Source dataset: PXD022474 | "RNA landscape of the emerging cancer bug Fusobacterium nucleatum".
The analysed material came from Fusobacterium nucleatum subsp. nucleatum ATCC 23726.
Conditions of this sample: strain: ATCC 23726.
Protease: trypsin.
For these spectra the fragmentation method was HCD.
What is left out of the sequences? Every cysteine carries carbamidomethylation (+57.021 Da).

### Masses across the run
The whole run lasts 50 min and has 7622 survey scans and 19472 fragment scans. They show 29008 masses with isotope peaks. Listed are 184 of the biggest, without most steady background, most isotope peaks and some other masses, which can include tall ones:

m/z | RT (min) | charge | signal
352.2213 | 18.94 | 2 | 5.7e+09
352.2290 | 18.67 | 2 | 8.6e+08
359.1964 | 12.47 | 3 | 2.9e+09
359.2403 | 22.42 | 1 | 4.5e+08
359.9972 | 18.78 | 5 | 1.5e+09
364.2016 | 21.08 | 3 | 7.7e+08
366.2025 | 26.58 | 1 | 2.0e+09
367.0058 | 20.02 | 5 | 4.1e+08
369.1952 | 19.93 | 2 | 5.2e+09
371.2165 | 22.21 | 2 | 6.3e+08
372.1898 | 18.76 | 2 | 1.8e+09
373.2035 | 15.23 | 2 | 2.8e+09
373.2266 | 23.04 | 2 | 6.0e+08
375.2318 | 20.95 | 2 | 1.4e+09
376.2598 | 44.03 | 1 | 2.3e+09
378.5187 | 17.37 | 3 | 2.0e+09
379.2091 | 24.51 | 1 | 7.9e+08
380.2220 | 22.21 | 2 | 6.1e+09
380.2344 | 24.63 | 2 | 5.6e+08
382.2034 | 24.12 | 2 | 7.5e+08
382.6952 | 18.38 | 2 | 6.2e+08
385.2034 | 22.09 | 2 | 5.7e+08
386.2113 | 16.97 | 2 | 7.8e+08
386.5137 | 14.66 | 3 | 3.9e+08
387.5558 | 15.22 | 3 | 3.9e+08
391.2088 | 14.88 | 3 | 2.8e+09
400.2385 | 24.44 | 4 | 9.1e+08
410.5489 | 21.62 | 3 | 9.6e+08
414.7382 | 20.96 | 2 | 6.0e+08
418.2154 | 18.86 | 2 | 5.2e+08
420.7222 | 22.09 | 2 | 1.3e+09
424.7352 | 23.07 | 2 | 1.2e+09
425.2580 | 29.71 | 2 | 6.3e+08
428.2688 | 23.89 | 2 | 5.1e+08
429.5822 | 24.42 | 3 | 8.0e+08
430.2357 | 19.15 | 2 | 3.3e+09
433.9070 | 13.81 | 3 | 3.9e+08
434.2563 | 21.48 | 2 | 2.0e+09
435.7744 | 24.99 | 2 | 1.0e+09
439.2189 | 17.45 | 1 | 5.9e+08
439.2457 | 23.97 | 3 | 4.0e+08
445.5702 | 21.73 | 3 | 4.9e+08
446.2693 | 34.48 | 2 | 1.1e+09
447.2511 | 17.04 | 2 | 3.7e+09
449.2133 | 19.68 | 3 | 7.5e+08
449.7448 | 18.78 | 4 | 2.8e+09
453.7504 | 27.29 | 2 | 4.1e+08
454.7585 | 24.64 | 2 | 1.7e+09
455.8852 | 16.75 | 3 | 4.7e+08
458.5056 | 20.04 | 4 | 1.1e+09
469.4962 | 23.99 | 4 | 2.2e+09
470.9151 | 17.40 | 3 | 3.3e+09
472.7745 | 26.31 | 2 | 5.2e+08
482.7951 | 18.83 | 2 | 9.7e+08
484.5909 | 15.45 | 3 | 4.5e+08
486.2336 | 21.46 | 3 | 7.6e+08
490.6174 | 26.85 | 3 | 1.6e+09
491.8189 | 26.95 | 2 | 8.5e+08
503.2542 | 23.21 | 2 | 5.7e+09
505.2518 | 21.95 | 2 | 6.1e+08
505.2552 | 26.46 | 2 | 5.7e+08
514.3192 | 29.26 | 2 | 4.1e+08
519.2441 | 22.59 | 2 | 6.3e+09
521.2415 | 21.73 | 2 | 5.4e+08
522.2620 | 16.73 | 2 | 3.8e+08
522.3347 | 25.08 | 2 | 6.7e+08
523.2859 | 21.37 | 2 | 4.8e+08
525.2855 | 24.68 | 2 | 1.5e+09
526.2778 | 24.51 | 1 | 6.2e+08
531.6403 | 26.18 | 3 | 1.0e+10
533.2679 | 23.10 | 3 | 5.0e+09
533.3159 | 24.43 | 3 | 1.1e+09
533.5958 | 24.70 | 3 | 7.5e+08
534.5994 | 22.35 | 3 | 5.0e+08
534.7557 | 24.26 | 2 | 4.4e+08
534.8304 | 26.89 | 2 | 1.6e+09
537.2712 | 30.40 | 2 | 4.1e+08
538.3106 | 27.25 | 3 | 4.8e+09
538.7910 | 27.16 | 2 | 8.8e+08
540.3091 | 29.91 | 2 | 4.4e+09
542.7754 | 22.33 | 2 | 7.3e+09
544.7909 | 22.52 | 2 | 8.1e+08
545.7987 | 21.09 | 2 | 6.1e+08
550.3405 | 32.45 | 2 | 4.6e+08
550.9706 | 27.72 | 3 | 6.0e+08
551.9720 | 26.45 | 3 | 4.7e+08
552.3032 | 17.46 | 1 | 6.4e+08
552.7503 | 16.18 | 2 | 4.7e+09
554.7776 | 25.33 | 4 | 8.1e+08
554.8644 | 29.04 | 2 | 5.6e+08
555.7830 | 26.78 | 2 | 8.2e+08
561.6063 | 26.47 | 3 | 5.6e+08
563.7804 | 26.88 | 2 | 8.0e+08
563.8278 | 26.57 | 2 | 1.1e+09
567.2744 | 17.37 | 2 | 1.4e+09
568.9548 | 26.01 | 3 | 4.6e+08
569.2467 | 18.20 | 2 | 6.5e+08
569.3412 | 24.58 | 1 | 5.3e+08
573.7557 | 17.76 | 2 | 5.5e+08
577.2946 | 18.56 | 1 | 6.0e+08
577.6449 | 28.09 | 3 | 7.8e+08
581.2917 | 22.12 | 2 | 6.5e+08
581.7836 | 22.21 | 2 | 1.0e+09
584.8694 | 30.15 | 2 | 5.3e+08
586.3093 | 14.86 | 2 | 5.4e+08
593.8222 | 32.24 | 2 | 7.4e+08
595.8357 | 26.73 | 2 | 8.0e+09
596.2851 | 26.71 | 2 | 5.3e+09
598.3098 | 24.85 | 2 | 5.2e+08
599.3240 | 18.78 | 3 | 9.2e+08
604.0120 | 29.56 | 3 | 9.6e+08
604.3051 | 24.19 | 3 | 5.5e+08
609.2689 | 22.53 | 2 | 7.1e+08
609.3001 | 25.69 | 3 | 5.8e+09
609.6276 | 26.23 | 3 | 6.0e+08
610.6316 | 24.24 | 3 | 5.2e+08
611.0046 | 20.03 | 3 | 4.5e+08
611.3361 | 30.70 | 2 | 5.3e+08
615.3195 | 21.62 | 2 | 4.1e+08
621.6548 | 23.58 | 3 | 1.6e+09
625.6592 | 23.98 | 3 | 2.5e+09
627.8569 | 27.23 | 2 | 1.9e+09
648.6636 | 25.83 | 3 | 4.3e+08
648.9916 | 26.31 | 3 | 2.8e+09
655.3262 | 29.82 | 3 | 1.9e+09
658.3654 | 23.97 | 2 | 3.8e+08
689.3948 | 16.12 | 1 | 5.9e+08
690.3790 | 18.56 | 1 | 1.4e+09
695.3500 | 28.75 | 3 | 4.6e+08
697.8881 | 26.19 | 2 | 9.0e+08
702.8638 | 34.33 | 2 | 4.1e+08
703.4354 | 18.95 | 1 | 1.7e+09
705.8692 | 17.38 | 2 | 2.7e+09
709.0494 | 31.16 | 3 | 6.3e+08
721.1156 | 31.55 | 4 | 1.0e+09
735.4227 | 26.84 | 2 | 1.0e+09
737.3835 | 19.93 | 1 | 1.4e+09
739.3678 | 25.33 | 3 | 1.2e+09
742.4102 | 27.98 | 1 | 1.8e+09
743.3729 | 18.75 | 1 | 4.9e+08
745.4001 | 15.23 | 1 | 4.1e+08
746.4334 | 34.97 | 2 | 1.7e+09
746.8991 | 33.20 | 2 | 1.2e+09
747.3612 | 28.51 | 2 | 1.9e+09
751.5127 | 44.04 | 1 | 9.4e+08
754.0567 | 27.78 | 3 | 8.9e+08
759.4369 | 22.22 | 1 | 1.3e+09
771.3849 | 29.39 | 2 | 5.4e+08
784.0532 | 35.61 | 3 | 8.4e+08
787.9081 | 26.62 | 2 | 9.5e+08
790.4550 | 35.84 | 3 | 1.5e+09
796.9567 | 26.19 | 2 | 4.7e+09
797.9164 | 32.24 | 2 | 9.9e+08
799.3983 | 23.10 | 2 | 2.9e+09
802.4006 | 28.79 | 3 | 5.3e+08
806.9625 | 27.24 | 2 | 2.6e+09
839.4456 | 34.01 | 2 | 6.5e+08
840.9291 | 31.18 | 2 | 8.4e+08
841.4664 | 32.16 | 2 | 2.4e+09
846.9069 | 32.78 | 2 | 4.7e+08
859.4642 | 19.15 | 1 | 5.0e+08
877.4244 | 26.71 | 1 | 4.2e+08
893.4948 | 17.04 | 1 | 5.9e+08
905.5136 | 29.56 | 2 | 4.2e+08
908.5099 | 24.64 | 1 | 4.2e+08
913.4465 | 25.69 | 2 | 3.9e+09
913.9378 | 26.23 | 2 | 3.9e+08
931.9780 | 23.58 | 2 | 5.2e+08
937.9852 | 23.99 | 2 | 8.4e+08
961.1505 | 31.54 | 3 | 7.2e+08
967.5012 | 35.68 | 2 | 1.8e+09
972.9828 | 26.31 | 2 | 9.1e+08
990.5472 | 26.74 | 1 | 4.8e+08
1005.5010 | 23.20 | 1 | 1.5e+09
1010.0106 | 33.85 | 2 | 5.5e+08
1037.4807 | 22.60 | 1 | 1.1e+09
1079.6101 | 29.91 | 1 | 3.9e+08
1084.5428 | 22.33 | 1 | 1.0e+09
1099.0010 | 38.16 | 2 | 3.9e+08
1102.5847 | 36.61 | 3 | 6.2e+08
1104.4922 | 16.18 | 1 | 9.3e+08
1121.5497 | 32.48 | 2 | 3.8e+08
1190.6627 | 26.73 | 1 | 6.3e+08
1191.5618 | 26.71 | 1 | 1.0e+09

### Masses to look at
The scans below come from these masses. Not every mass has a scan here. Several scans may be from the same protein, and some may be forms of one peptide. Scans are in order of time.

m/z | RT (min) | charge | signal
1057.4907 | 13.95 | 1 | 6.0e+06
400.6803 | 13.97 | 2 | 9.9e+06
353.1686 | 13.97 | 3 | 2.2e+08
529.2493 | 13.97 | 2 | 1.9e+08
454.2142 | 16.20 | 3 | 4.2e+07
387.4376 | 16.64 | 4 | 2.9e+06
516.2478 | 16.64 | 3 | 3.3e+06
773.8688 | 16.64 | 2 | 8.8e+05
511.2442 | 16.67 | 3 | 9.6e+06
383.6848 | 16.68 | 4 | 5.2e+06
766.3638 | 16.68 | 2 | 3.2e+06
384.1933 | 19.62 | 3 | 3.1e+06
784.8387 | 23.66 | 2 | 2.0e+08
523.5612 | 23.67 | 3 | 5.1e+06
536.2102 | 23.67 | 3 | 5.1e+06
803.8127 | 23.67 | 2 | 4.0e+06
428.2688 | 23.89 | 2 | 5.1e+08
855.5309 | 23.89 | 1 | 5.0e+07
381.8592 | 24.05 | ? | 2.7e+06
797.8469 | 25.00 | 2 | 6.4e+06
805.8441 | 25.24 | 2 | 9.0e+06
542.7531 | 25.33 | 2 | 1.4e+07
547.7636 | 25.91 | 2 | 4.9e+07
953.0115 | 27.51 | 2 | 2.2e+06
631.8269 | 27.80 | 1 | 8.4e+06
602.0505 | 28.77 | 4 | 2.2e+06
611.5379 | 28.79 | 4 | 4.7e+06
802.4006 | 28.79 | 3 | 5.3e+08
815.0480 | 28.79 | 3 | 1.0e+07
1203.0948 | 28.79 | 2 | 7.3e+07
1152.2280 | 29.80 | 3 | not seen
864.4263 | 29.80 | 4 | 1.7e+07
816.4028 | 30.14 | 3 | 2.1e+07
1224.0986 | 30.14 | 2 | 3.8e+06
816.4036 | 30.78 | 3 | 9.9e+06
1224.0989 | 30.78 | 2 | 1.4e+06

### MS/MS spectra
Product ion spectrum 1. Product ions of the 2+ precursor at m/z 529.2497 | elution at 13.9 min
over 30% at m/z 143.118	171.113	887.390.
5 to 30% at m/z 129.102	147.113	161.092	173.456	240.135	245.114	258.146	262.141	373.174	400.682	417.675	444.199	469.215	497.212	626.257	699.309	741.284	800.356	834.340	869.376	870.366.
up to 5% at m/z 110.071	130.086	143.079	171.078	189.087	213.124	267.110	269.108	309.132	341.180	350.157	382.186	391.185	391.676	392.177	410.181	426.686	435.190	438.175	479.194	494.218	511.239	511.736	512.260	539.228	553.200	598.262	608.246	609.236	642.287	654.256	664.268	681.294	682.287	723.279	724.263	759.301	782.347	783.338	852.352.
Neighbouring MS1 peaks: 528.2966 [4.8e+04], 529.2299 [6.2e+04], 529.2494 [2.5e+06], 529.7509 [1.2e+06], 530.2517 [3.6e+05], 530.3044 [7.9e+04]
Annotated peaks: 110.071 is immonium H; 129.102 is y1-H2O; 130.086 is y1-NH3; 143.118 is a2; 147.113 is y1; 161.092 is internal ST-CO; 171.078 is internal ST-H2O; 171.113 is b2; 189.087 is internal ST; 240.135 is b3-H2O; 245.114 is y2-NH3; 258.146 is b3; 262.141 is y2; 267.110 is internal HE; 309.132 is internal GNH; 341.180 is b4-H2O; 350.157 is y6(2+); 373.174 is y3-H2O; 391.185 is y3; 391.676 is y7-H2O(2+); 400.682 is y7(2+); 410.181 is internal TGNH; 435.190 is y8-H2O(2+); 438.175 is internal GNHE; 444.199 is y8(2+); 642.287 is y5; 681.294 is y6-H2O; 682.287 is y6-NH3; 699.309 is y6; 782.347 is y7-H2O; 783.338 is y7-NH3; 800.356 is y7; 869.376 is y8-H2O; 870.366 is y8-NH3; 887.390 is y8
Top candidate: GLSTGNHEDK, secure
Protein: Acyl-CoA dehydrogenase, C-terminal domain protein (acdA, D5REL3)

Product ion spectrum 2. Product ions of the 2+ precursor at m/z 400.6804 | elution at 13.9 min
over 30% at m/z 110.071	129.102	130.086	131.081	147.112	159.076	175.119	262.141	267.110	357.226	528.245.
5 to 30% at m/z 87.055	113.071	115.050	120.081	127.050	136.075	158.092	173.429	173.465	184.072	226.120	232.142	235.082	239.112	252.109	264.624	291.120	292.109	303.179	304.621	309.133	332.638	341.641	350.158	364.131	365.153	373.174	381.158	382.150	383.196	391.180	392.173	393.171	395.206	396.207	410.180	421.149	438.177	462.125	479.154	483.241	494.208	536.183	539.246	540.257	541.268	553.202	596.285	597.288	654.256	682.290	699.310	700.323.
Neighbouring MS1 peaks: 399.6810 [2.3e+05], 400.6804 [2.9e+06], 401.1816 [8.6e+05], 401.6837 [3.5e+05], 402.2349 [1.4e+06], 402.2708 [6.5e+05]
Relative to scan 1, this peptide measures about 257.14 Da lighter. The two peak together, so the shorter may have broken off the longer in the ion source. Shared peaks include scan 1's y1, y2, y3, y6 and y6(2+).
Annotated peaks: 87.055 is immonium N; 110.071 is immonium H; 129.102 is y1-H2O; 130.086 is y1-NH3; 131.081 is a2; 147.112 is y1; 159.076 is b2; 262.141 is y2; 264.624 is y4(2+); 309.133 is internal GNH; 341.641 is y6-NH3(2+); 350.158 is y6(2+); 373.174 is y3-H2O; 391.180 is y3; 392.173 is prec-NH3(2+); 410.180 is b4; 438.177 is internal GNHE; 528.245 is y4; 654.256 is b6; 682.290 is y6-NH3; 699.310 is y6
Top candidate: TGNHEDK, secure
Protein: Acyl-CoA dehydrogenase, C-terminal domain protein (acdA, D5REL3)

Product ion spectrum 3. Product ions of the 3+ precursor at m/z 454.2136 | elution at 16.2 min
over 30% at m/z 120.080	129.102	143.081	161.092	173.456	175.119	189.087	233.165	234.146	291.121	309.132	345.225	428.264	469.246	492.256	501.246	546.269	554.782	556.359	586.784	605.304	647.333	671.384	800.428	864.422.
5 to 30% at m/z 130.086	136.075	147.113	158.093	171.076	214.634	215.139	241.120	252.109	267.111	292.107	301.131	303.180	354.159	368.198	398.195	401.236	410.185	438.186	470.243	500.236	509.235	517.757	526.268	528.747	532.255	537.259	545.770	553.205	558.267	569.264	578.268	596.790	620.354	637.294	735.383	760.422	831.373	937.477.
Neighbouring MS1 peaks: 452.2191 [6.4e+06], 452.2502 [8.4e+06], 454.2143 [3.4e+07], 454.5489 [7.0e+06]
Annotated peaks: 158.093 is y1-NH3; 161.092 is a2; 171.076 is b2-H2O; 175.119 is y1; 189.087 is b2; 309.132 is internal GNH; 345.225 is y3; 368.198 is y6(2+); 428.264 is y4-CH4SO; 469.246 is y8-CH4SO(2+); 492.256 is y4; 501.246 is y8(2+); 526.268 is y9-CH4SO(2+); 554.782 is y10-CH4SO(2+); 556.359 is y5-CH4SO; 558.267 is y9(2+); 578.268 is y10-NH3(2+); 586.784 is y10(2+); 605.304 is y11-CH4SO(2+); 620.354 is y5; 637.294 is y11(2+); 671.384 is y6-CH4SO; 735.383 is y6; 800.428 is y7-CH4SO; 864.422 is y7
Top candidate: STGNHEDKM(ox)GIR, secure
Protein: Acyl-CoA dehydrogenase, C-terminal domain protein (acdA, D5REL3)

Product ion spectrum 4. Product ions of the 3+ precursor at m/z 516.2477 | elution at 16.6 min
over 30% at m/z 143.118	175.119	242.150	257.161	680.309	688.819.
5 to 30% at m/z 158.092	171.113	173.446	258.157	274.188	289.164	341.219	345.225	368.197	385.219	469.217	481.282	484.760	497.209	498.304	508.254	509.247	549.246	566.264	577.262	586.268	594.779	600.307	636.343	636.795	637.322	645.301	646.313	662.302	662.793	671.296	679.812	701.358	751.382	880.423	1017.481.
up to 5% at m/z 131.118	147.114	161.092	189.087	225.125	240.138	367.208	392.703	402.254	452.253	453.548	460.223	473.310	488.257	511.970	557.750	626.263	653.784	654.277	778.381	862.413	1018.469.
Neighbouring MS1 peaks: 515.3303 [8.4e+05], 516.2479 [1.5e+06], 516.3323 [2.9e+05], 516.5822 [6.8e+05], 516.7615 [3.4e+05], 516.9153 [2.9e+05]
Against scan 1, this peptide measures about 489.24 Da heavier. The peaks in common include that scan's b2. Shifted by that mass, divided by the ion's charge: that scan's y1 to 636.343 (y5 here), y2 to 751.382 (y6 here), y3 to 880.423 (y7 here), y6(2+) to 594.779 (y10(2+) here), y7(2+) to 645.301 (y11(2+) here).
Annotated peaks: 143.118 is a2; 158.092 is y1-NH3; 161.092 is internal ST-CO; 171.113 is b2; 175.119 is y1; 189.087 is internal ST; 240.138 is b3-H2O; 345.225 is y3; 508.254 is y4; 509.247 is y8(2+); 557.750 is y9-NH3(2+); 566.264 is y9(2+); 586.268 is y10-NH3(2+); 594.779 is y10(2+); 636.343 is y5; 636.795 is y11-NH3(2+); 645.301 is y11(2+); 679.812 is y12-H2O(2+); 680.309 is y12-NH3(2+); 688.819 is y12(2+); 751.382 is y6; 862.413 is y7-H2O; 880.423 is y7; 1017.481 is y8
Top candidate: GLSTGNHEDKM(diox)GIR, probable
Protein: Acyl-CoA dehydrogenase, C-terminal domain protein (acdA, D5REL3)

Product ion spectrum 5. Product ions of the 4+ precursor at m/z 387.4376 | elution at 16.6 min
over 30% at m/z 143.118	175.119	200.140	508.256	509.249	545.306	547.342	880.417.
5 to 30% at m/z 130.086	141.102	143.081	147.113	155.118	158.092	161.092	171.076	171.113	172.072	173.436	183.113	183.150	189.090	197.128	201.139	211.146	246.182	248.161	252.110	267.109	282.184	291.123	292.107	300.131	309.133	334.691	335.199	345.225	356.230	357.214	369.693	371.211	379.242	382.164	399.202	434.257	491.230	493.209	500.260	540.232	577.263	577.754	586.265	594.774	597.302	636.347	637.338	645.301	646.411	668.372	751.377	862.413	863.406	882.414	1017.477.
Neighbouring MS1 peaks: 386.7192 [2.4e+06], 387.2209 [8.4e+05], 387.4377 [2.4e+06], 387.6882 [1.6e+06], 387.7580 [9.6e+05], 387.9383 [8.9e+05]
The same neutral mass as scan 4, in a different charge state and at about the same time. Shared peaks include scan 4's y4, y5, y6, y7, y8, y8(2+), y10(2+) and y11(2+).
Annotated peaks: 143.118 is a2; 158.092 is y1-NH3; 171.113 is b2; 175.119 is y1; 345.225 is y3; 491.230 is y4-NH3; 508.256 is y4; 509.249 is y8(2+); 586.265 is y10-NH3(2+); 594.774 is y10(2+); 636.347 is y5; 645.301 is y11(2+); 751.377 is y6; 862.413 is y7-H2O; 880.417 is y7; 1017.477 is y8
Top candidate: GLSTGNHEDKM(diox)GIR, probable
Protein: Acyl-CoA dehydrogenase, C-terminal domain protein (acdA, D5REL3)

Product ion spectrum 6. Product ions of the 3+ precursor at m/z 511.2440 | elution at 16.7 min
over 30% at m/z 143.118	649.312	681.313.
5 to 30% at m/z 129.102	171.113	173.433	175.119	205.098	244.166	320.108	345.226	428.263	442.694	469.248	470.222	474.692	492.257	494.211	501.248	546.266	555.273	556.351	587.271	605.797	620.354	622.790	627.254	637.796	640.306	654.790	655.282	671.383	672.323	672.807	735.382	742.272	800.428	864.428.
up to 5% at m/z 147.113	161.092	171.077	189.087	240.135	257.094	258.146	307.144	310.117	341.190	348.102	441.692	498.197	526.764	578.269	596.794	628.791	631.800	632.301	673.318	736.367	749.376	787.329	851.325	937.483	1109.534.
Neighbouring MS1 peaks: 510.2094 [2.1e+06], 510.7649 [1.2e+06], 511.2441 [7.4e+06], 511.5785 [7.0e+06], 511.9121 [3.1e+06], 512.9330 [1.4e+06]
Compared with scan 3, the neutral mass is about 171.09 Da heavier. Shared peaks include that scan's y1, y3, y4, y5, y6, y7 and y8(2+).
Annotated peaks: 143.118 is a2; 161.092 is internal ST-CO; 171.077 is internal ST-H2O; 171.113 is b2; 175.119 is y1; 189.087 is internal ST; 240.135 is b3-H2O; 258.146 is b3; 310.117 is internal GN(deam)H; 345.226 is y3; 428.263 is y4-CH4SO; 469.248 is y8-CH4SO(2+); 492.257 is y4; 501.248 is y8(2+); 555.273 is y10-CH4SO(2+); 578.269 is y10-H2O(2+); 587.271 is y10(2+); 605.797 is y11-CH4SO(2+); 620.354 is y5; 628.791 is y11-H2O(2+); 637.796 is y11(2+); 649.312 is y12-CH4SO(2+); 671.383 is y6-CH4SO; 672.807 is y12-NH3(2+); 681.313 is y12(2+); 735.382 is y6; 800.428 is y7-CH4SO; 864.428 is y7; 937.483 is y8-CH4SO; 1109.534 is y10-CH4SO
Top candidate: GLSTGN(deam)HEDKM(ox)GIR, secure
Protein: Acyl-CoA dehydrogenase, C-terminal domain protein (acdA, D5REL3)

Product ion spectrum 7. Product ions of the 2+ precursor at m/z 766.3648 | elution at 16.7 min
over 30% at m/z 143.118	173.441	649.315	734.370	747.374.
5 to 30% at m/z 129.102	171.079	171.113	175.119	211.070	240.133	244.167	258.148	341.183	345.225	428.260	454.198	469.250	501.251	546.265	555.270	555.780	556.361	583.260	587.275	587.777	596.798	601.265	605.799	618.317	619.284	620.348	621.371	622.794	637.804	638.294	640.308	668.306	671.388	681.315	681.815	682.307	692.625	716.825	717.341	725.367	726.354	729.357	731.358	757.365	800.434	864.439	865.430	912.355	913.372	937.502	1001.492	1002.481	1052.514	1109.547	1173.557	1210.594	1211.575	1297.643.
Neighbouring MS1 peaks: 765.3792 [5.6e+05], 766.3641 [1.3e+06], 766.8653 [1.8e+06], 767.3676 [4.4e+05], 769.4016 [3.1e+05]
Same neutral mass as scan 6, at another charge and at about the same time. Shared peaks include that scan's y1, y3, y5, y7, y8(2+), y10(2+), y11(2+) and y12(2+).
Annotated peaks: 143.118 is a2; 171.113 is b2; 175.119 is y1; 240.133 is b3-H2O; 258.148 is b3; 341.183 is b4-H2O; 345.225 is y3; 469.250 is y8-CH4SO(2+); 501.251 is y8(2+); 556.361 is y5-CH4SO; 587.275 is y10(2+); 587.777 is y10(2+) isotope; 605.799 is y11-CH4SO(2+); 620.348 is y5; 637.804 is y11(2+); 640.308 is a7; 649.315 is y12-CH4SO(2+); 668.306 is b7; 671.388 is y6-CH4SO; 681.315 is y12(2+); 681.815 is y12(2+) isotope; 729.357 is y13-NH3(2+); 734.370 is prec-CH4SO(2+); 757.365 is prec-H2O(2+); 800.434 is y7-CH4SO; 864.439 is y7; 912.355 is b9; 1001.492 is y8; 1052.514 is y9-CH4SO; 1109.547 is y10-CH4SO; 1173.557 is y10; 1210.594 is y11-CH4SO
Top candidate: GLSTGN(deam)HEDKM(ox)GIR, secure
Protein: Acyl-CoA dehydrogenase, C-terminal domain protein (acdA, D5REL3)

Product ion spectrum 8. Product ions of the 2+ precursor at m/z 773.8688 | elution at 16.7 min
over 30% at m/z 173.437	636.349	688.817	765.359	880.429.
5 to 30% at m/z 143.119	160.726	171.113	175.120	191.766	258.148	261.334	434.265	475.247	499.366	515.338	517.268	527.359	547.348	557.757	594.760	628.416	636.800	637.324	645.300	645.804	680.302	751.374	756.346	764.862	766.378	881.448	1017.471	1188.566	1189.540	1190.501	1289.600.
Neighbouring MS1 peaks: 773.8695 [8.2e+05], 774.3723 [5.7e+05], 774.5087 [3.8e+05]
The same neutral mass as scan 5, at another charge and at about the same time. Shared peaks include that scan's b2, y1, y5, y6, y7, y8 and y11(2+).
Annotated peaks: 143.119 is a2; 171.113 is b2; 175.120 is y1; 258.148 is b3; 557.757 is y9-NH3(2+); 636.349 is y5; 645.300 is y11(2+); 645.804 is y11(2+) isotope; 680.302 is y12-NH3(2+); 688.817 is y12(2+); 751.374 is y6; 764.862 is prec-H2O(2+); 765.359 is prec-NH3(2+); 880.429 is y7; 1017.471 is y8; 1188.566 is y10; 1289.600 is y11
Top candidate: GLSTGNHEDKM(diox)GIR, probable
Protein: Acyl-CoA dehydrogenase, C-terminal domain protein (acdA, D5REL3)

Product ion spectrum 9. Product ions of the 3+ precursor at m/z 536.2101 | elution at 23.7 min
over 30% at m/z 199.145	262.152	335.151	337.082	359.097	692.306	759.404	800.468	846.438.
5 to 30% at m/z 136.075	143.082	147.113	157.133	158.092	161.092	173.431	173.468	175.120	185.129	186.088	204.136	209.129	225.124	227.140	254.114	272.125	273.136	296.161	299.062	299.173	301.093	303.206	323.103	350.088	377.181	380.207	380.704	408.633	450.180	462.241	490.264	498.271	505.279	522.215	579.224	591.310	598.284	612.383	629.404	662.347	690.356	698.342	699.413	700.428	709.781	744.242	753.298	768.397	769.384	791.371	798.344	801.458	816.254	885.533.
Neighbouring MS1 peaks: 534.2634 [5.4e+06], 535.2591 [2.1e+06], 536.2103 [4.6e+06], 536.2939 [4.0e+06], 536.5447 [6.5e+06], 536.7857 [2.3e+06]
Annotated peaks: 158.092 is y1-NH3; 161.092 is a2; 175.120 is y1; 335.151 is y2; 450.180 is y3; 522.215 is y8(2+); 579.224 is y4; 692.306 is y5; 709.781 is y11(2+); 753.298 is y12(2+); 791.371 is y6; 816.254 is b7
Top candidate: TSNTCDVVLEDCR with a calcium ion in place of two protons (+37.947 Da) (unlocalised), probable
Protein: Acyl-CoA dehydrogenase, C-terminal domain protein (acdA, D5REL3)

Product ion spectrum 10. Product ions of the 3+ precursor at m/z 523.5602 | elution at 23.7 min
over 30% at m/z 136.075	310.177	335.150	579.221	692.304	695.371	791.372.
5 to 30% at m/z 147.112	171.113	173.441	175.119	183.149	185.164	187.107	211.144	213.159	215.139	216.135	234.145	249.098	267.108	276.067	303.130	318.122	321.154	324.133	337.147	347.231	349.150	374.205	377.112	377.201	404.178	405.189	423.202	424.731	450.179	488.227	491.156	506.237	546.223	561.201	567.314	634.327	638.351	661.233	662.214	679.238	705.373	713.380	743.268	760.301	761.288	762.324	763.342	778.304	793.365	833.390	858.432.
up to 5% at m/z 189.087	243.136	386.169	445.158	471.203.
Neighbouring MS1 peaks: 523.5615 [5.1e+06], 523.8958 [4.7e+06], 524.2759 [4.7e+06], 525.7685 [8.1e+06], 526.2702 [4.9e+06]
Relative to scan 9, the neutral mass is about 37.95 Da lighter. Shared peaks include scan 9's y1, y2, y3, y4, y5 and y6. Shifted by that mass: scan 9's b7 to 778.304.
Annotated peaks: 175.119 is y1; 185.164 is internal VL-CO; 189.087 is b2; 213.159 is internal VL; 215.139 is internal LE-CO; 243.136 is internal LE; 276.067 is internal CD; 303.130 is b3; 318.122 is y2-NH3; 335.150 is y2; 377.112 is internal TCD; 386.169 is b4-H2O; 404.178 is b4; 450.179 is y3; 491.156 is internal NTCD; 579.221 is y4; 662.214 is b6-NH3; 679.238 is b6; 692.304 is y5; 778.304 is b7; 791.372 is y6
Top candidate: TSNTCDVVLEDCR, secure
Protein: Acyl-CoA dehydrogenase, C-terminal domain protein (acdA, D5REL3)

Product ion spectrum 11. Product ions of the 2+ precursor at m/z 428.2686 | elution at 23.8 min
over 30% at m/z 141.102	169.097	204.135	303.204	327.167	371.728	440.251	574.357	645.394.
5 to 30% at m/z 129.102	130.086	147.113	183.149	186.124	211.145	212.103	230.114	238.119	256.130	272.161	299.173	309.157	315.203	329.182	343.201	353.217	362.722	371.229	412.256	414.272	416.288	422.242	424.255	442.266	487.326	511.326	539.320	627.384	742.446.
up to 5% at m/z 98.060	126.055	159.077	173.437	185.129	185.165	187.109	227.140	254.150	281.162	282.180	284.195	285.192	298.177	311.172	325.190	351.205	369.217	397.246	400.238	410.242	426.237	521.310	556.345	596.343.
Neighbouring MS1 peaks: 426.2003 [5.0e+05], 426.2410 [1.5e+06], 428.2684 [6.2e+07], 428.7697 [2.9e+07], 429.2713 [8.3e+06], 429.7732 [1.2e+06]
Annotated peaks: 129.102 is y1-H2O; 130.086 is y1-NH3; 141.102 is internal PA-CO; 147.113 is y1; 159.077 is internal AS; 169.097 is internal PA; 183.149 is a2; 185.129 is internal AL; 186.124 is y2-H2O; 187.109 is y2-NH3; 204.135 is y2; 211.145 is b2; 212.103 is internal ASA-H2O; 230.114 is internal ASA; 238.119 is internal PAS-H2O; 254.150 is internal SAL-H2O; 256.130 is internal PAS; 272.161 is internal SAL; 282.180 is b3; 284.195 is internal ALV; 285.192 is y3-H2O; 303.204 is y3; 327.167 is internal PASA; 343.201 is internal ASAL; 351.205 is b4-H2O; 362.722 is y8-H2O(2+); 369.217 is b4; 371.229 is internal SALV; 371.728 is y8(2+); 412.256 is a5; 416.288 is y4; 422.242 is b5-H2O; 440.251 is b5; 487.326 is y5; 539.320 is internal PASALV; 556.345 is y6-H2O; 574.357 is y6; 627.384 is y7-H2O; 645.394 is y7; 742.446 is y8
Top candidate: IPASALVGK, secure
Protein: Acyl-CoA dehydrogenase, C-terminal domain protein (acdA, D5REL3)

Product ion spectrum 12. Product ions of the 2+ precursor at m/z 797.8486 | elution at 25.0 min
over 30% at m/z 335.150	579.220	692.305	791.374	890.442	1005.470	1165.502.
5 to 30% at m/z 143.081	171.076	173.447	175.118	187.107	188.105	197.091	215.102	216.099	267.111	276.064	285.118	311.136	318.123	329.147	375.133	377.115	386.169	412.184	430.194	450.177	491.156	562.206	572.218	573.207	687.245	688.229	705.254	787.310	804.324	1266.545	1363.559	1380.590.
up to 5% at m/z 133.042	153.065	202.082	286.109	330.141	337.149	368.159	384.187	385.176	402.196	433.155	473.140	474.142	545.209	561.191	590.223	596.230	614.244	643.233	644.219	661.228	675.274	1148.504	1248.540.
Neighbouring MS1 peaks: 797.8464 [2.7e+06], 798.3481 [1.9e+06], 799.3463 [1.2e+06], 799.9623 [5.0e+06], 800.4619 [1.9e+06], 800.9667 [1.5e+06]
Relative to scan 10, this peptide measures about 26.02 Da heavier. Recurring here: that scan's y1, y2, y3, y4, y5 and y6. Shifted by that mass: scan 10's b3 to 329.147, b4 to 430.194, b6 to 705.254, b7 to 804.324.
Annotated peaks: 133.042 is immonium C(cam); 175.118 is y1; 187.107 is a2; 188.105 is internal NT-CO; 197.091 is b2-H2O; 202.082 is internal SN; 215.102 is b2; 216.099 is internal NT; 276.064 is internal CD; 311.136 is b3-H2O; 318.123 is y2-NH3; 329.147 is b3; 335.150 is y2; 375.133 is internal CDV; 377.115 is internal TCD; 412.184 is b4-H2O; 430.194 is b4; 433.155 is y3-NH3; 450.177 is y3; 491.156 is internal NTCD; 572.218 is b5-H2O; 579.220 is y4; 590.223 is b5; 675.274 is y5-NH3; 687.245 is b6-H2O; 688.229 is b6-NH3; 692.305 is y5; 705.254 is b6; 791.374 is y6; 804.324 is b7; 890.442 is y7; 1005.470 is y8; 1165.502 is y9; 1248.540 is y10-H2O; 1266.545 is y10; 1363.559 is y11-NH3; 1380.590 is y11
Top candidate: (+26)-TSNTCDVVLEDCR, probable
Protein: Acyl-CoA dehydrogenase, C-terminal domain protein (acdA, D5REL3)

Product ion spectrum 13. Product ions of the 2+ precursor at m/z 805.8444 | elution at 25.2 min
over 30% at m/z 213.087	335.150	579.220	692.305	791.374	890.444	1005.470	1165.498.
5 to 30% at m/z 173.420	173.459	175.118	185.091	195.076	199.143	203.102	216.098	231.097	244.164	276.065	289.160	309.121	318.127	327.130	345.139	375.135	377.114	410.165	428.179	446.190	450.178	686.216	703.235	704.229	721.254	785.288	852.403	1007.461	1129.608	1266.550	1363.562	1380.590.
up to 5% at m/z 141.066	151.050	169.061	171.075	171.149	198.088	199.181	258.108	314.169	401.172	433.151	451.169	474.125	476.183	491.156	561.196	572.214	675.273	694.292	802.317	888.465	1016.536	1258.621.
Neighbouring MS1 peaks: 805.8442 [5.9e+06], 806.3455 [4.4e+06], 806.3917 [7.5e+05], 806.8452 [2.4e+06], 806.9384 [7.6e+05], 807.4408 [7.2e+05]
Against scan 10, this peptide measures about 42.02 Da heavier. The peaks in common include that scan's y1, y2, y3, y4, y5 and y6. Moved by the same mass: scan 10's b2 to 231.097, b3 to 345.139, b4 to 446.190, b6 to 721.254.
Annotated peaks: 171.149 is internal VV-CO; 175.118 is y1; 198.088 is internal NT-H2O; 199.143 is internal VV; 203.102 is a2; 213.087 is b2-H2O; 216.098 is internal NT; 231.097 is b2; 276.065 is internal CD; 318.127 is y2-NH3; 327.130 is b3-H2O; 335.150 is y2; 345.139 is b3; 375.135 is internal CDV; 377.114 is internal TCD; 428.179 is b4-H2O; 433.151 is y3-NH3; 446.190 is b4; 450.178 is y3; 476.183 is internal TCDV; 491.156 is internal NTCD; 579.220 is y4; 675.273 is y5-NH3; 692.305 is y5; 703.235 is b6-H2O; 704.229 is b6-NH3; 721.254 is b6; 791.374 is y6; 890.444 is y7; 1005.470 is y8; 1165.498 is y9; 1266.550 is y10; 1363.562 is y11-NH3; 1380.590 is y11
Top candidate: (ac)-TSNTCDVVLEDCR, probable
Protein: Acyl-CoA dehydrogenase, C-terminal domain protein (acdA, D5REL3)

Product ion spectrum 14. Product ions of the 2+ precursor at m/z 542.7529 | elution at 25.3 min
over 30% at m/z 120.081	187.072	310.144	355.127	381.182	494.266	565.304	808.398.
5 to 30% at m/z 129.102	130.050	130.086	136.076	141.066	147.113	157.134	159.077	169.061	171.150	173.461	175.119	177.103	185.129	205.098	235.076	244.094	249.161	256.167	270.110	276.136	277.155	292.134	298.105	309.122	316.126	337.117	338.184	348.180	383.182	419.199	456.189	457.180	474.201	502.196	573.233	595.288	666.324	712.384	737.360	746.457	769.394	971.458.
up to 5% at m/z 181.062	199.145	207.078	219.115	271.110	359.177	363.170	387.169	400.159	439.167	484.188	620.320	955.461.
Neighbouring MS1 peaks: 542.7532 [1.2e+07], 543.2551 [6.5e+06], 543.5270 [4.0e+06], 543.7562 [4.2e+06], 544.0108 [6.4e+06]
Annotated peaks: 120.081 is immonium F; 129.102 is y1-H2O; 130.086 is y1-NH3; 147.113 is y1; 157.134 is internal AI-CO; 159.077 is a2; 169.061 is b2-H2O; 177.103 is internal GF-CO; 185.129 is internal AI; 187.072 is b2; 205.098 is internal GF; 219.115 is internal FA; 235.076 is internal AM(diox); 244.094 is internal GEG; 256.167 is internal AIA; 276.136 is internal GFA; 292.134 is y2-H2O; 298.105 is b3-H2O; 310.144 is y2; 348.180 is y6-NH3(2+); 355.127 is b4-H2O; 363.170 is y3-H2O; 381.182 is y3; 419.199 is internal AIAM(diox); 494.266 is y4; 502.196 is b5-H2O; 565.304 is y5; 573.233 is b6-H2O; 769.394 is y7; 955.461 is y9
Top candidate: EGEGFAIAM(diox)K, probable
Protein: Acyl-CoA dehydrogenase, C-terminal domain protein (acdA, D5REL3)

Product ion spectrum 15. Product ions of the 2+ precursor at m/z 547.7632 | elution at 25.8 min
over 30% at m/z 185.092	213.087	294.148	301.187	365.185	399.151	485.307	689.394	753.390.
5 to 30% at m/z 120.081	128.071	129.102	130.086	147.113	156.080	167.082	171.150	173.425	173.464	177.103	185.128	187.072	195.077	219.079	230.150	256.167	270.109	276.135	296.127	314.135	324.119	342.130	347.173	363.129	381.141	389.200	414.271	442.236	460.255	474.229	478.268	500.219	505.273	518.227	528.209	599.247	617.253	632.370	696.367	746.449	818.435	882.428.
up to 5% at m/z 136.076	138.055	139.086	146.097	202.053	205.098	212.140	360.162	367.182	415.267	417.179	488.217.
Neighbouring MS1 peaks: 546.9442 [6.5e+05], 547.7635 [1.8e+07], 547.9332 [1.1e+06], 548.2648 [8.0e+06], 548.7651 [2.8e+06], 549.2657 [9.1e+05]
Annotated peaks: 120.081 is immonium F; 128.071 is a1; 129.102 is y1-H2O; 130.086 is y1-NH3; 147.113 is y1; 177.103 is internal GF-CO; 185.092 is a2; 185.128 is internal AI; 187.072 is internal GE; 195.077 is b2-H2O; 205.098 is internal GF; 213.087 is b2; 219.079 is internal AM(ox); 230.150 is y2-CH4SO; 256.167 is internal AIA; 276.135 is y2-H2O; 294.148 is y2; 301.187 is y3-CH4SO; 314.135 is a3; 324.119 is b3-H2O; 342.130 is b3; 347.173 is y3-H2O; 365.185 is y3; 381.141 is b4-H2O; 399.151 is b4; 414.271 is y4-CH4SO; 460.255 is y4-H2O; 478.268 is y4; 485.307 is y5-CH4SO; 528.209 is b5-H2O; 599.247 is b6-H2O; 617.253 is b6; 689.394 is y7-CH4SO; 696.367 is y6; 753.390 is y7; 818.435 is y8-CH4SO; 882.428 is y8
Top candidate: (+26)-EGEGFAIAM(ox)K, favoured
Protein: Acyl-CoA dehydrogenase, C-terminal domain protein (acdA, D5REL3), if the peptide is right

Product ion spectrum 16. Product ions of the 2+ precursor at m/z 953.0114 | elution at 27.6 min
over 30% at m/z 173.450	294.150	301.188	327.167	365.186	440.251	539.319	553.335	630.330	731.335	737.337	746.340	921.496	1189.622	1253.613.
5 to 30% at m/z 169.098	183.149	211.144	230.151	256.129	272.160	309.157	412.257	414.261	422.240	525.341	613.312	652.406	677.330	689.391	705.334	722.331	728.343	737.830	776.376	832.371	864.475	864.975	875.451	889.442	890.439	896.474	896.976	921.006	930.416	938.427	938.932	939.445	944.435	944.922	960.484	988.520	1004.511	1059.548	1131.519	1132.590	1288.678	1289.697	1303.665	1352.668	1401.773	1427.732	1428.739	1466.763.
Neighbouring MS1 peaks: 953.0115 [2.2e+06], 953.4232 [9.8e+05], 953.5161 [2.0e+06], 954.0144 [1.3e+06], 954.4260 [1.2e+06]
Against scan 11, the neutral mass is about 1049.49 Da heavier. Shared peaks include that scan's b2 and b5. Moved by the same mass, divided by the ion's charge: scan 11's y2 to 1253.613 (y12 here), y3 to 1352.668 (y13 here), y8(2+) to 896.474 (y18(2+) here).
Annotated peaks: 183.149 is a2; 211.144 is b2; 230.151 is y2-CH4SO; 256.129 is internal PAS; 272.160 is internal SAL; 294.150 is y2; 301.188 is y3-CH4SO; 327.167 is internal PASA; 365.186 is y3; 412.257 is a5; 422.240 is b5-H2O; 440.251 is b5; 525.341 is a6; 539.319 is internal PASALV; 553.335 is b6; 652.406 is b7; 864.475 is y18-CH4SO(2+); 864.975 is y18-CH4SO(2+) isotope; 896.474 is y18(2+); 896.976 is y18(2+) isotope; 939.445 is y9; 1004.511 is y10-CH4SO; 1189.622 is y12-CH4SO; 1253.613 is y12; 1352.668 is y13; 1401.773 is y14-CH4SO; 1427.732 is b15; 1428.739 is b15 isotope
Top candidate: IPASALVGKEGEGFAIAM(ox)K, secure
Protein: Acyl-CoA dehydrogenase, C-terminal domain protein (acdA, D5REL3)

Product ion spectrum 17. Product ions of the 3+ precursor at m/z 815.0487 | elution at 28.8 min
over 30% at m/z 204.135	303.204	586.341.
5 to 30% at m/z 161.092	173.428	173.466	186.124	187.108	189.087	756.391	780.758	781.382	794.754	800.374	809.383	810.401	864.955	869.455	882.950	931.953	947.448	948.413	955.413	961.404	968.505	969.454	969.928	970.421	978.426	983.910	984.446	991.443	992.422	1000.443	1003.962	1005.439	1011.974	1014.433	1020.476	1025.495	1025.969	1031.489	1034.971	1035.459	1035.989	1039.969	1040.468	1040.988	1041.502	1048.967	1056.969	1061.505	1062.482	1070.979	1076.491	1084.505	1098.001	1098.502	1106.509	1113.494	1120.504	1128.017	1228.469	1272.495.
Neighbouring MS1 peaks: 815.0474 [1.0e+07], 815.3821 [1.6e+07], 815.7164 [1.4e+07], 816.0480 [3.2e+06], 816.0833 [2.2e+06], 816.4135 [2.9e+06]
Annotated peaks: 161.092 is a2; 186.124 is y2-H2O; 187.108 is y2-NH3; 189.087 is b2; 204.135 is y2; 303.204 is y3; 586.341 is y11(2+); 809.383 is prec-NH3(3+); 882.950 is y16(2+); 931.953 is y17-NH3(2+); 1005.439 is b18-H2O(2+); 1011.974 is y18-NH3(2+); 1014.433 is b18(2+); 1020.476 is y18(2+); 1062.482 is y19-NH3(2+); 1070.979 is b19(2+); 1120.504 is b20(2+); 1128.017 is y20(2+); 1272.495 is b11
Top candidate: TSNTCDVVLEDCRIPASALVGK, carrying a calcium ion in place of two protons (+37.947 Da) at an undetermined site, uncertain
Protein: Acyl-CoA dehydrogenase, C-terminal domain protein (acdA, D5REL3), if the peptide is right

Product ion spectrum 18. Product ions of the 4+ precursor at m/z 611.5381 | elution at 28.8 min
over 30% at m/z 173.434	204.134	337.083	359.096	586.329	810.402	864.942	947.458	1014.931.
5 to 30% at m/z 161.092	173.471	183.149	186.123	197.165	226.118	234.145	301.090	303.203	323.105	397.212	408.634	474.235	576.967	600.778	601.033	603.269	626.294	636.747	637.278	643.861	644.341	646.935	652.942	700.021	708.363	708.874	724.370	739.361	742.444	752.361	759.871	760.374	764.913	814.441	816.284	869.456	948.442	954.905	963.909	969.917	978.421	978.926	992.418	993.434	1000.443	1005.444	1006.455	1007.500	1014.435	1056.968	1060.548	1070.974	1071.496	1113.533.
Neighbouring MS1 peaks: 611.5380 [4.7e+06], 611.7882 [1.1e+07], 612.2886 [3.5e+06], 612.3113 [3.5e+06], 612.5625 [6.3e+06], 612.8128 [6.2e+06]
Annotated peaks: 161.092 is a2; 186.123 is y2-H2O; 204.134 is y2; 303.203 is y3; 586.329 is y11(2+); 708.363 is y13(2+); 742.444 is y8; 752.361 is y20(3+); 764.913 is y14(2+); 814.441 is y15(2+); 969.917 is b17-H2O(2+); 978.926 is b17(2+); 1014.435 is b18(2+); 1014.931 is b18(2+) isotope; 1070.974 is b19(2+)
Top candidate: TSNTCDVVLEDCRIPASALVGK, carrying a calcium ion in place of two protons (+37.947 Da) at an undetermined site, uncertain
Protein: Acyl-CoA dehydrogenase, C-terminal domain protein (acdA, D5REL3), if the peptide is right

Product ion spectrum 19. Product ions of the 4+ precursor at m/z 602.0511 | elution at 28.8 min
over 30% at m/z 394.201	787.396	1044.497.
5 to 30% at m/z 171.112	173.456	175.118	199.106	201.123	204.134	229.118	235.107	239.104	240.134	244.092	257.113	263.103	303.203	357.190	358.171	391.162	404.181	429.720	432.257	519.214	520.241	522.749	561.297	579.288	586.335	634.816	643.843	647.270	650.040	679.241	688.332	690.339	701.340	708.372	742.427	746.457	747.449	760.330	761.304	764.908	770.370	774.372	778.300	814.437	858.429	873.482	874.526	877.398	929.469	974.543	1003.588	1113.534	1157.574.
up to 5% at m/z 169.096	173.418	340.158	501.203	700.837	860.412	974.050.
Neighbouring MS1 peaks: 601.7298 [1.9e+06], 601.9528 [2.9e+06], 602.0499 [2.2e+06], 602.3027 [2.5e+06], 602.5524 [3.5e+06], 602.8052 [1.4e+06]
Relative to scan 10, this peptide measures about 836.52 Da heavier. Recurring here: scan 10's b4, b6 and b7.
Annotated peaks: 204.134 is y2; 303.203 is y3; 404.181 is b4; 586.335 is y11(2+); 643.843 is y12(2+); 679.241 is b6; 708.372 is y13(2+); 764.908 is y14(2+); 778.300 is b7; 814.437 is y15(2+)
Top candidate: TSNTCDVVLEDCRIPASALVGK, probable
Protein: Acyl-CoA dehydrogenase, C-terminal domain protein (acdA, D5REL3)

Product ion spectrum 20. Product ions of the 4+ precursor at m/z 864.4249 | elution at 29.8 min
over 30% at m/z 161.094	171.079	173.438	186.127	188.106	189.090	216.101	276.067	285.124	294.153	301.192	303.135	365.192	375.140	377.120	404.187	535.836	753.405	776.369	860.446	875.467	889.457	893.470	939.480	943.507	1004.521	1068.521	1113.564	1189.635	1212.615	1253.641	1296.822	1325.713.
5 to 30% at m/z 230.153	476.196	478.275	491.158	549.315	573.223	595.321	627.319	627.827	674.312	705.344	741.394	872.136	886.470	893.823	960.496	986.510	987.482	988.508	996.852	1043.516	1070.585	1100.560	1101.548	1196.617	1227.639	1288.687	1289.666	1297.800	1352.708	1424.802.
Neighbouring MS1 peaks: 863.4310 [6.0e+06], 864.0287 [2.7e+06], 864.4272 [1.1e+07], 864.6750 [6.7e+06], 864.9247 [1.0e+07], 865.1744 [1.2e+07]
Relative to scan 19, the neutral mass is about 1049.50 Da heavier. Recurring here: that scan's b4. Shifted by that mass, divided by the ion's charge: scan 19's y2 to 1253.641 (y12 here), y3 to 1352.708 (y13 here), y14(2+) to 1289.666 (y24(2+) here).
Annotated peaks: 161.094 is a2; 171.079 is b2-H2O; 189.090 is b2; 230.153 is y2-CH4SO; 285.124 is b3-H2O; 294.153 is y2; 301.192 is y3-CH4SO; 303.135 is b3; 365.192 is y3; 375.140 is internal CDV; 377.120 is internal TCD; 404.187 is b4; 478.275 is y4; 549.315 is y5; 595.321 is y12-CH4SO(2+); 627.319 is y12(2+); 753.405 is y7; 939.480 is y9; 1004.521 is y10-CH4SO; 1068.521 is y10; 1101.548 is b20(2+); 1189.635 is y12-CH4SO; 1196.617 is y11; 1253.641 is y12; 1289.666 is y24(2+); 1352.708 is y13
Top candidate: TSNTCDVVLEDCRIPASALVGKEGEGFAIAM(ox)K, probable
Protein: Acyl-CoA dehydrogenase, C-terminal domain protein (acdA, D5REL3)

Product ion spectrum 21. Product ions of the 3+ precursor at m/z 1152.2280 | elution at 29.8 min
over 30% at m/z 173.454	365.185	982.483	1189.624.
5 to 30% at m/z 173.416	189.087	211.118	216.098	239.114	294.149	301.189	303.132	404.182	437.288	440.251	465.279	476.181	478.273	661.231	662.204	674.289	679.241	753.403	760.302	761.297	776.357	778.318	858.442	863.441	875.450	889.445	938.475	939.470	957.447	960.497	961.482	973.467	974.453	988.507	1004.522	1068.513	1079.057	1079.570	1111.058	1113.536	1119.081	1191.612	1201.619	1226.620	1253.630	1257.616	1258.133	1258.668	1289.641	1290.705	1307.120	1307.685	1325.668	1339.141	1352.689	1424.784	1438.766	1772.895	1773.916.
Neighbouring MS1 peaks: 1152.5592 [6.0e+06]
The same neutral mass as scan 20, in a different charge state and at about the same time. The peaks in common include that scan's y3, y4, y7, y9, y10, y12, y13 and y24(2+).
Annotated peaks: 189.087 is b2; 294.149 is y2; 301.189 is y3-CH4SO; 303.132 is b3; 365.185 is y3; 404.182 is b4; 440.251 is internal PASAL; 476.181 is internal TCDV; 478.273 is y4; 661.231 is b6-H2O; 662.204 is b6-NH3; 679.241 is b6; 753.403 is y7; 760.302 is b7-H2O; 761.297 is b7-NH3; 778.318 is b7; 939.470 is y9; 1068.513 is y10; 1189.624 is y12-CH4SO; 1253.630 is y12; 1289.641 is y24(2+); 1352.689 is y13; 1773.916 is y18-H2O
Top candidate: TSNTCDVVLEDCRIPASALVGKEGEGFAIAM(ox)K, probable
Protein: Acyl-CoA dehydrogenase, C-terminal domain protein (acdA, D5REL3)

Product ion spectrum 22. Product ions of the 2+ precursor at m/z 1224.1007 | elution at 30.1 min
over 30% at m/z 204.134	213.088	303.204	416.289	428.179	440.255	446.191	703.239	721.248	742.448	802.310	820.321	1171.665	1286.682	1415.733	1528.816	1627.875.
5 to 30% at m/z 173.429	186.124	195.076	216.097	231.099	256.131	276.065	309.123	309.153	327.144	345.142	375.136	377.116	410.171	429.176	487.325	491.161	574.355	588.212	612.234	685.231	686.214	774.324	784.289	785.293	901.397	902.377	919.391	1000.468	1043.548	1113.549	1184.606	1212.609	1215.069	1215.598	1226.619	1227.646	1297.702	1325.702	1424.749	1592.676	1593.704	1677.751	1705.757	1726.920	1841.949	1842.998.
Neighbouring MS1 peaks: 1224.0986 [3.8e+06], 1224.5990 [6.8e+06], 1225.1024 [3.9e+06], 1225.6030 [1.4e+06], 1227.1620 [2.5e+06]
Compared with scan 19, the neutral mass is about 42.01 Da heavier. The peaks in common include scan 19's y2 and y3. Shifted by that mass: that scan's b4 to 446.191, b6 to 721.248, b7 to 820.321.
Annotated peaks: 186.124 is y2-H2O; 204.134 is y2; 213.088 is b2-H2O; 216.097 is internal NT; 231.099 is b2; 256.131 is internal PAS; 276.065 is internal CD; 303.204 is y3; 345.142 is b3; 375.136 is internal CDV; 377.116 is internal TCD; 416.289 is y4; 428.179 is b4-H2O; 440.255 is internal PASAL; 446.191 is b4; 487.325 is y5; 491.161 is internal NTCD; 574.355 is y6; 588.212 is b5-H2O; 703.239 is b6-H2O; 721.248 is b6; 742.448 is y8; 802.310 is b7-H2O; 820.321 is b7; 919.391 is b8; 1113.549 is b20-H2O(2+); 1171.665 is y11; 1215.598 is prec-NH3(2+); 1286.682 is y12; 1415.733 is y13; 1528.816 is y14; 1592.676 is b13; 1627.875 is y15; 1677.751 is a14; 1705.757 is b14
Top candidate: (ac)-TSNTCDVVLEDCRIPASALVGK, probable
Protein: Acyl-CoA dehydrogenase, C-terminal domain protein (acdA, D5REL3)

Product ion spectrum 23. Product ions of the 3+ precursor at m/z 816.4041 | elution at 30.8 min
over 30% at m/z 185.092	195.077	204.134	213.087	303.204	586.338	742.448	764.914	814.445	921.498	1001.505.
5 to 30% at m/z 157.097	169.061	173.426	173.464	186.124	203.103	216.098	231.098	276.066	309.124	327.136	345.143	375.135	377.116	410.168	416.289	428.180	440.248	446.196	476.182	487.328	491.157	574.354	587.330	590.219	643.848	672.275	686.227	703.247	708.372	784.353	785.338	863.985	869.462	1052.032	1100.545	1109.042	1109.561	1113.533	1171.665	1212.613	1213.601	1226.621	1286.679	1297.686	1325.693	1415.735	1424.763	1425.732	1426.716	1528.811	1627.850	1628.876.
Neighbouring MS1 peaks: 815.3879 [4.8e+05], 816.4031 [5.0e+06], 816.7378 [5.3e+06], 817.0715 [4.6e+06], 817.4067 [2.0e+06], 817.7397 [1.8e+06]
The same neutral mass as scan 22, in a different charge state. The peaks in common include that scan's y4, y5, y6, y8, y11, y12, y13 and y14.
Annotated peaks: 157.097 is internal VG; 186.124 is y2-H2O; 203.103 is a2; 204.134 is y2; 213.087 is b2-H2O; 216.098 is internal NT; 231.098 is b2; 276.066 is internal CD; 303.204 is y3; 327.136 is b3-H2O; 345.143 is b3; 375.135 is internal CDV; 377.116 is internal TCD; 416.289 is y4; 428.180 is b4-H2O; 446.196 is b4; 476.182 is internal TCDV; 487.328 is y5; 491.157 is internal NTCD; 574.354 is y6; 586.338 is y11(2+); 643.848 is y12(2+); 703.247 is b6-H2O; 708.372 is y13(2+); 742.448 is y8; 764.914 is y14(2+); 814.445 is y15(2+); 863.985 is y16(2+); 921.498 is y17(2+); 1001.505 is y18(2+); 1052.032 is y19(2+); 1100.545 is y20-NH3(2+); 1109.042 is y20(2+); 1113.533 is b20-H2O(2+); 1171.665 is y11; 1286.679 is y12; 1415.735 is y13; 1528.811 is y14
Top candidate: (ac)-TSNTCDVVLEDCRIPASALVGK, probable
Protein: Acyl-CoA dehydrogenase, C-terminal domain protein (acdA, D5REL3)

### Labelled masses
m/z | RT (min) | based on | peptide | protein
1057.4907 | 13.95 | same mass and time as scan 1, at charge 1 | GLSTGNHEDK | acdA
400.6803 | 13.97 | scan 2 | TGNHEDK | acdA
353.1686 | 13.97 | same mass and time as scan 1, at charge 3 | GLSTGNHEDK | acdA
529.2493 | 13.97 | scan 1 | GLSTGNHEDK | acdA
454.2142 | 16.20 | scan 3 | STGNHEDKM(ox)GIR | acdA
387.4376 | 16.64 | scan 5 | GLSTGNHEDKM(diox)GIR | acdA
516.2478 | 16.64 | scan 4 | GLSTGNHEDKM(diox)GIR | acdA
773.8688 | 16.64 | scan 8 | GLSTGNHEDKM(diox)GIR | acdA
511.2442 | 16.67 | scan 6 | GLSTGN(deam)HEDKM(ox)GIR | acdA
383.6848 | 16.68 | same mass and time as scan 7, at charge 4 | GLSTGN(deam)HEDKM(ox)GIR | acdA
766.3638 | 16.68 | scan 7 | GLSTGN(deam)HEDKM(ox)GIR | acdA
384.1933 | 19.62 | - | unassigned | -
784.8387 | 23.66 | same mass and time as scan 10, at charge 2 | TSNTCDVVLEDCR | acdA
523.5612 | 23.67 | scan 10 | TSNTCDVVLEDCR | acdA
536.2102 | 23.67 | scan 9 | TSNTCDVVLEDCR plus a calcium ion in place of two protons (+37.947 Da), site not determined | acdA
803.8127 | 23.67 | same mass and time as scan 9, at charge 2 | TSNTCDVVLEDCR and a calcium ion in place of two protons (+37.947 Da), position not fixed by the fragments | acdA
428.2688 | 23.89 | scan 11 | IPASALVGK | acdA
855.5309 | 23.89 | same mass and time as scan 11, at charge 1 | IPASALVGK | acdA
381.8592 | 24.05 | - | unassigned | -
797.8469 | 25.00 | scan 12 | (+26)-TSNTCDVVLEDCR | acdA
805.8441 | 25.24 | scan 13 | (ac)-TSNTCDVVLEDCR | acdA
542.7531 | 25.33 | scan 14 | EGEGFAIAM(diox)K | acdA
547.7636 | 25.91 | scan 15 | (+26)-EGEGFAIAM(ox)K (uncertain) | acdA, if the peptide is right
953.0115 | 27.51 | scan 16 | IPASALVGKEGEGFAIAM(ox)K | acdA
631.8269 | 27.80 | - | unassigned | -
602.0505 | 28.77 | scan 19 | TSNTCDVVLEDCRIPASALVGK | acdA
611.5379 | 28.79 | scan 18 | TSNTCDVVLEDCRIPASALVGK, carrying a calcium ion in place of two protons (+37.947 Da) at an undetermined site (only a guess) | acdA, if the peptide is right
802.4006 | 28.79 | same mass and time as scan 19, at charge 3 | TSNTCDVVLEDCRIPASALVGK | acdA
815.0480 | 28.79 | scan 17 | TSNTCDVVLEDCRIPASALVGK and a calcium ion in place of two protons (+37.947 Da), position not fixed by the fragments (only a guess) | acdA, if the peptide is right
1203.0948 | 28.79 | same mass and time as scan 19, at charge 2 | TSNTCDVVLEDCRIPASALVGK | acdA
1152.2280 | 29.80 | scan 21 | TSNTCDVVLEDCRIPASALVGKEGEGFAIAM(ox)K | acdA
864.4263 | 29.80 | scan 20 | TSNTCDVVLEDCRIPASALVGKEGEGFAIAM(ox)K | acdA
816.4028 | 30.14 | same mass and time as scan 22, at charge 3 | (ac)-TSNTCDVVLEDCRIPASALVGK | acdA
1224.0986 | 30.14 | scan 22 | (ac)-TSNTCDVVLEDCRIPASALVGK | acdA
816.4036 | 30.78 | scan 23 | (ac)-TSNTCDVVLEDCRIPASALVGK | acdA
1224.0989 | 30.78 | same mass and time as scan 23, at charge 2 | (ac)-TSNTCDVVLEDCRIPASALVGK | acdA

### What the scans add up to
- Scans 1, 2, 3, 4, 5, 6, 7, 8, 9, 10, 11, 12, 13, 14, 16, 19, 20, 21, 22 and 23: 10 peptides of Acyl-CoA dehydrogenase, C-terminal domain protein (acdA, D5REL3). These scans cover residues 190-235 of its 378 residues. Scans 15, 17 and 18 may belong here too.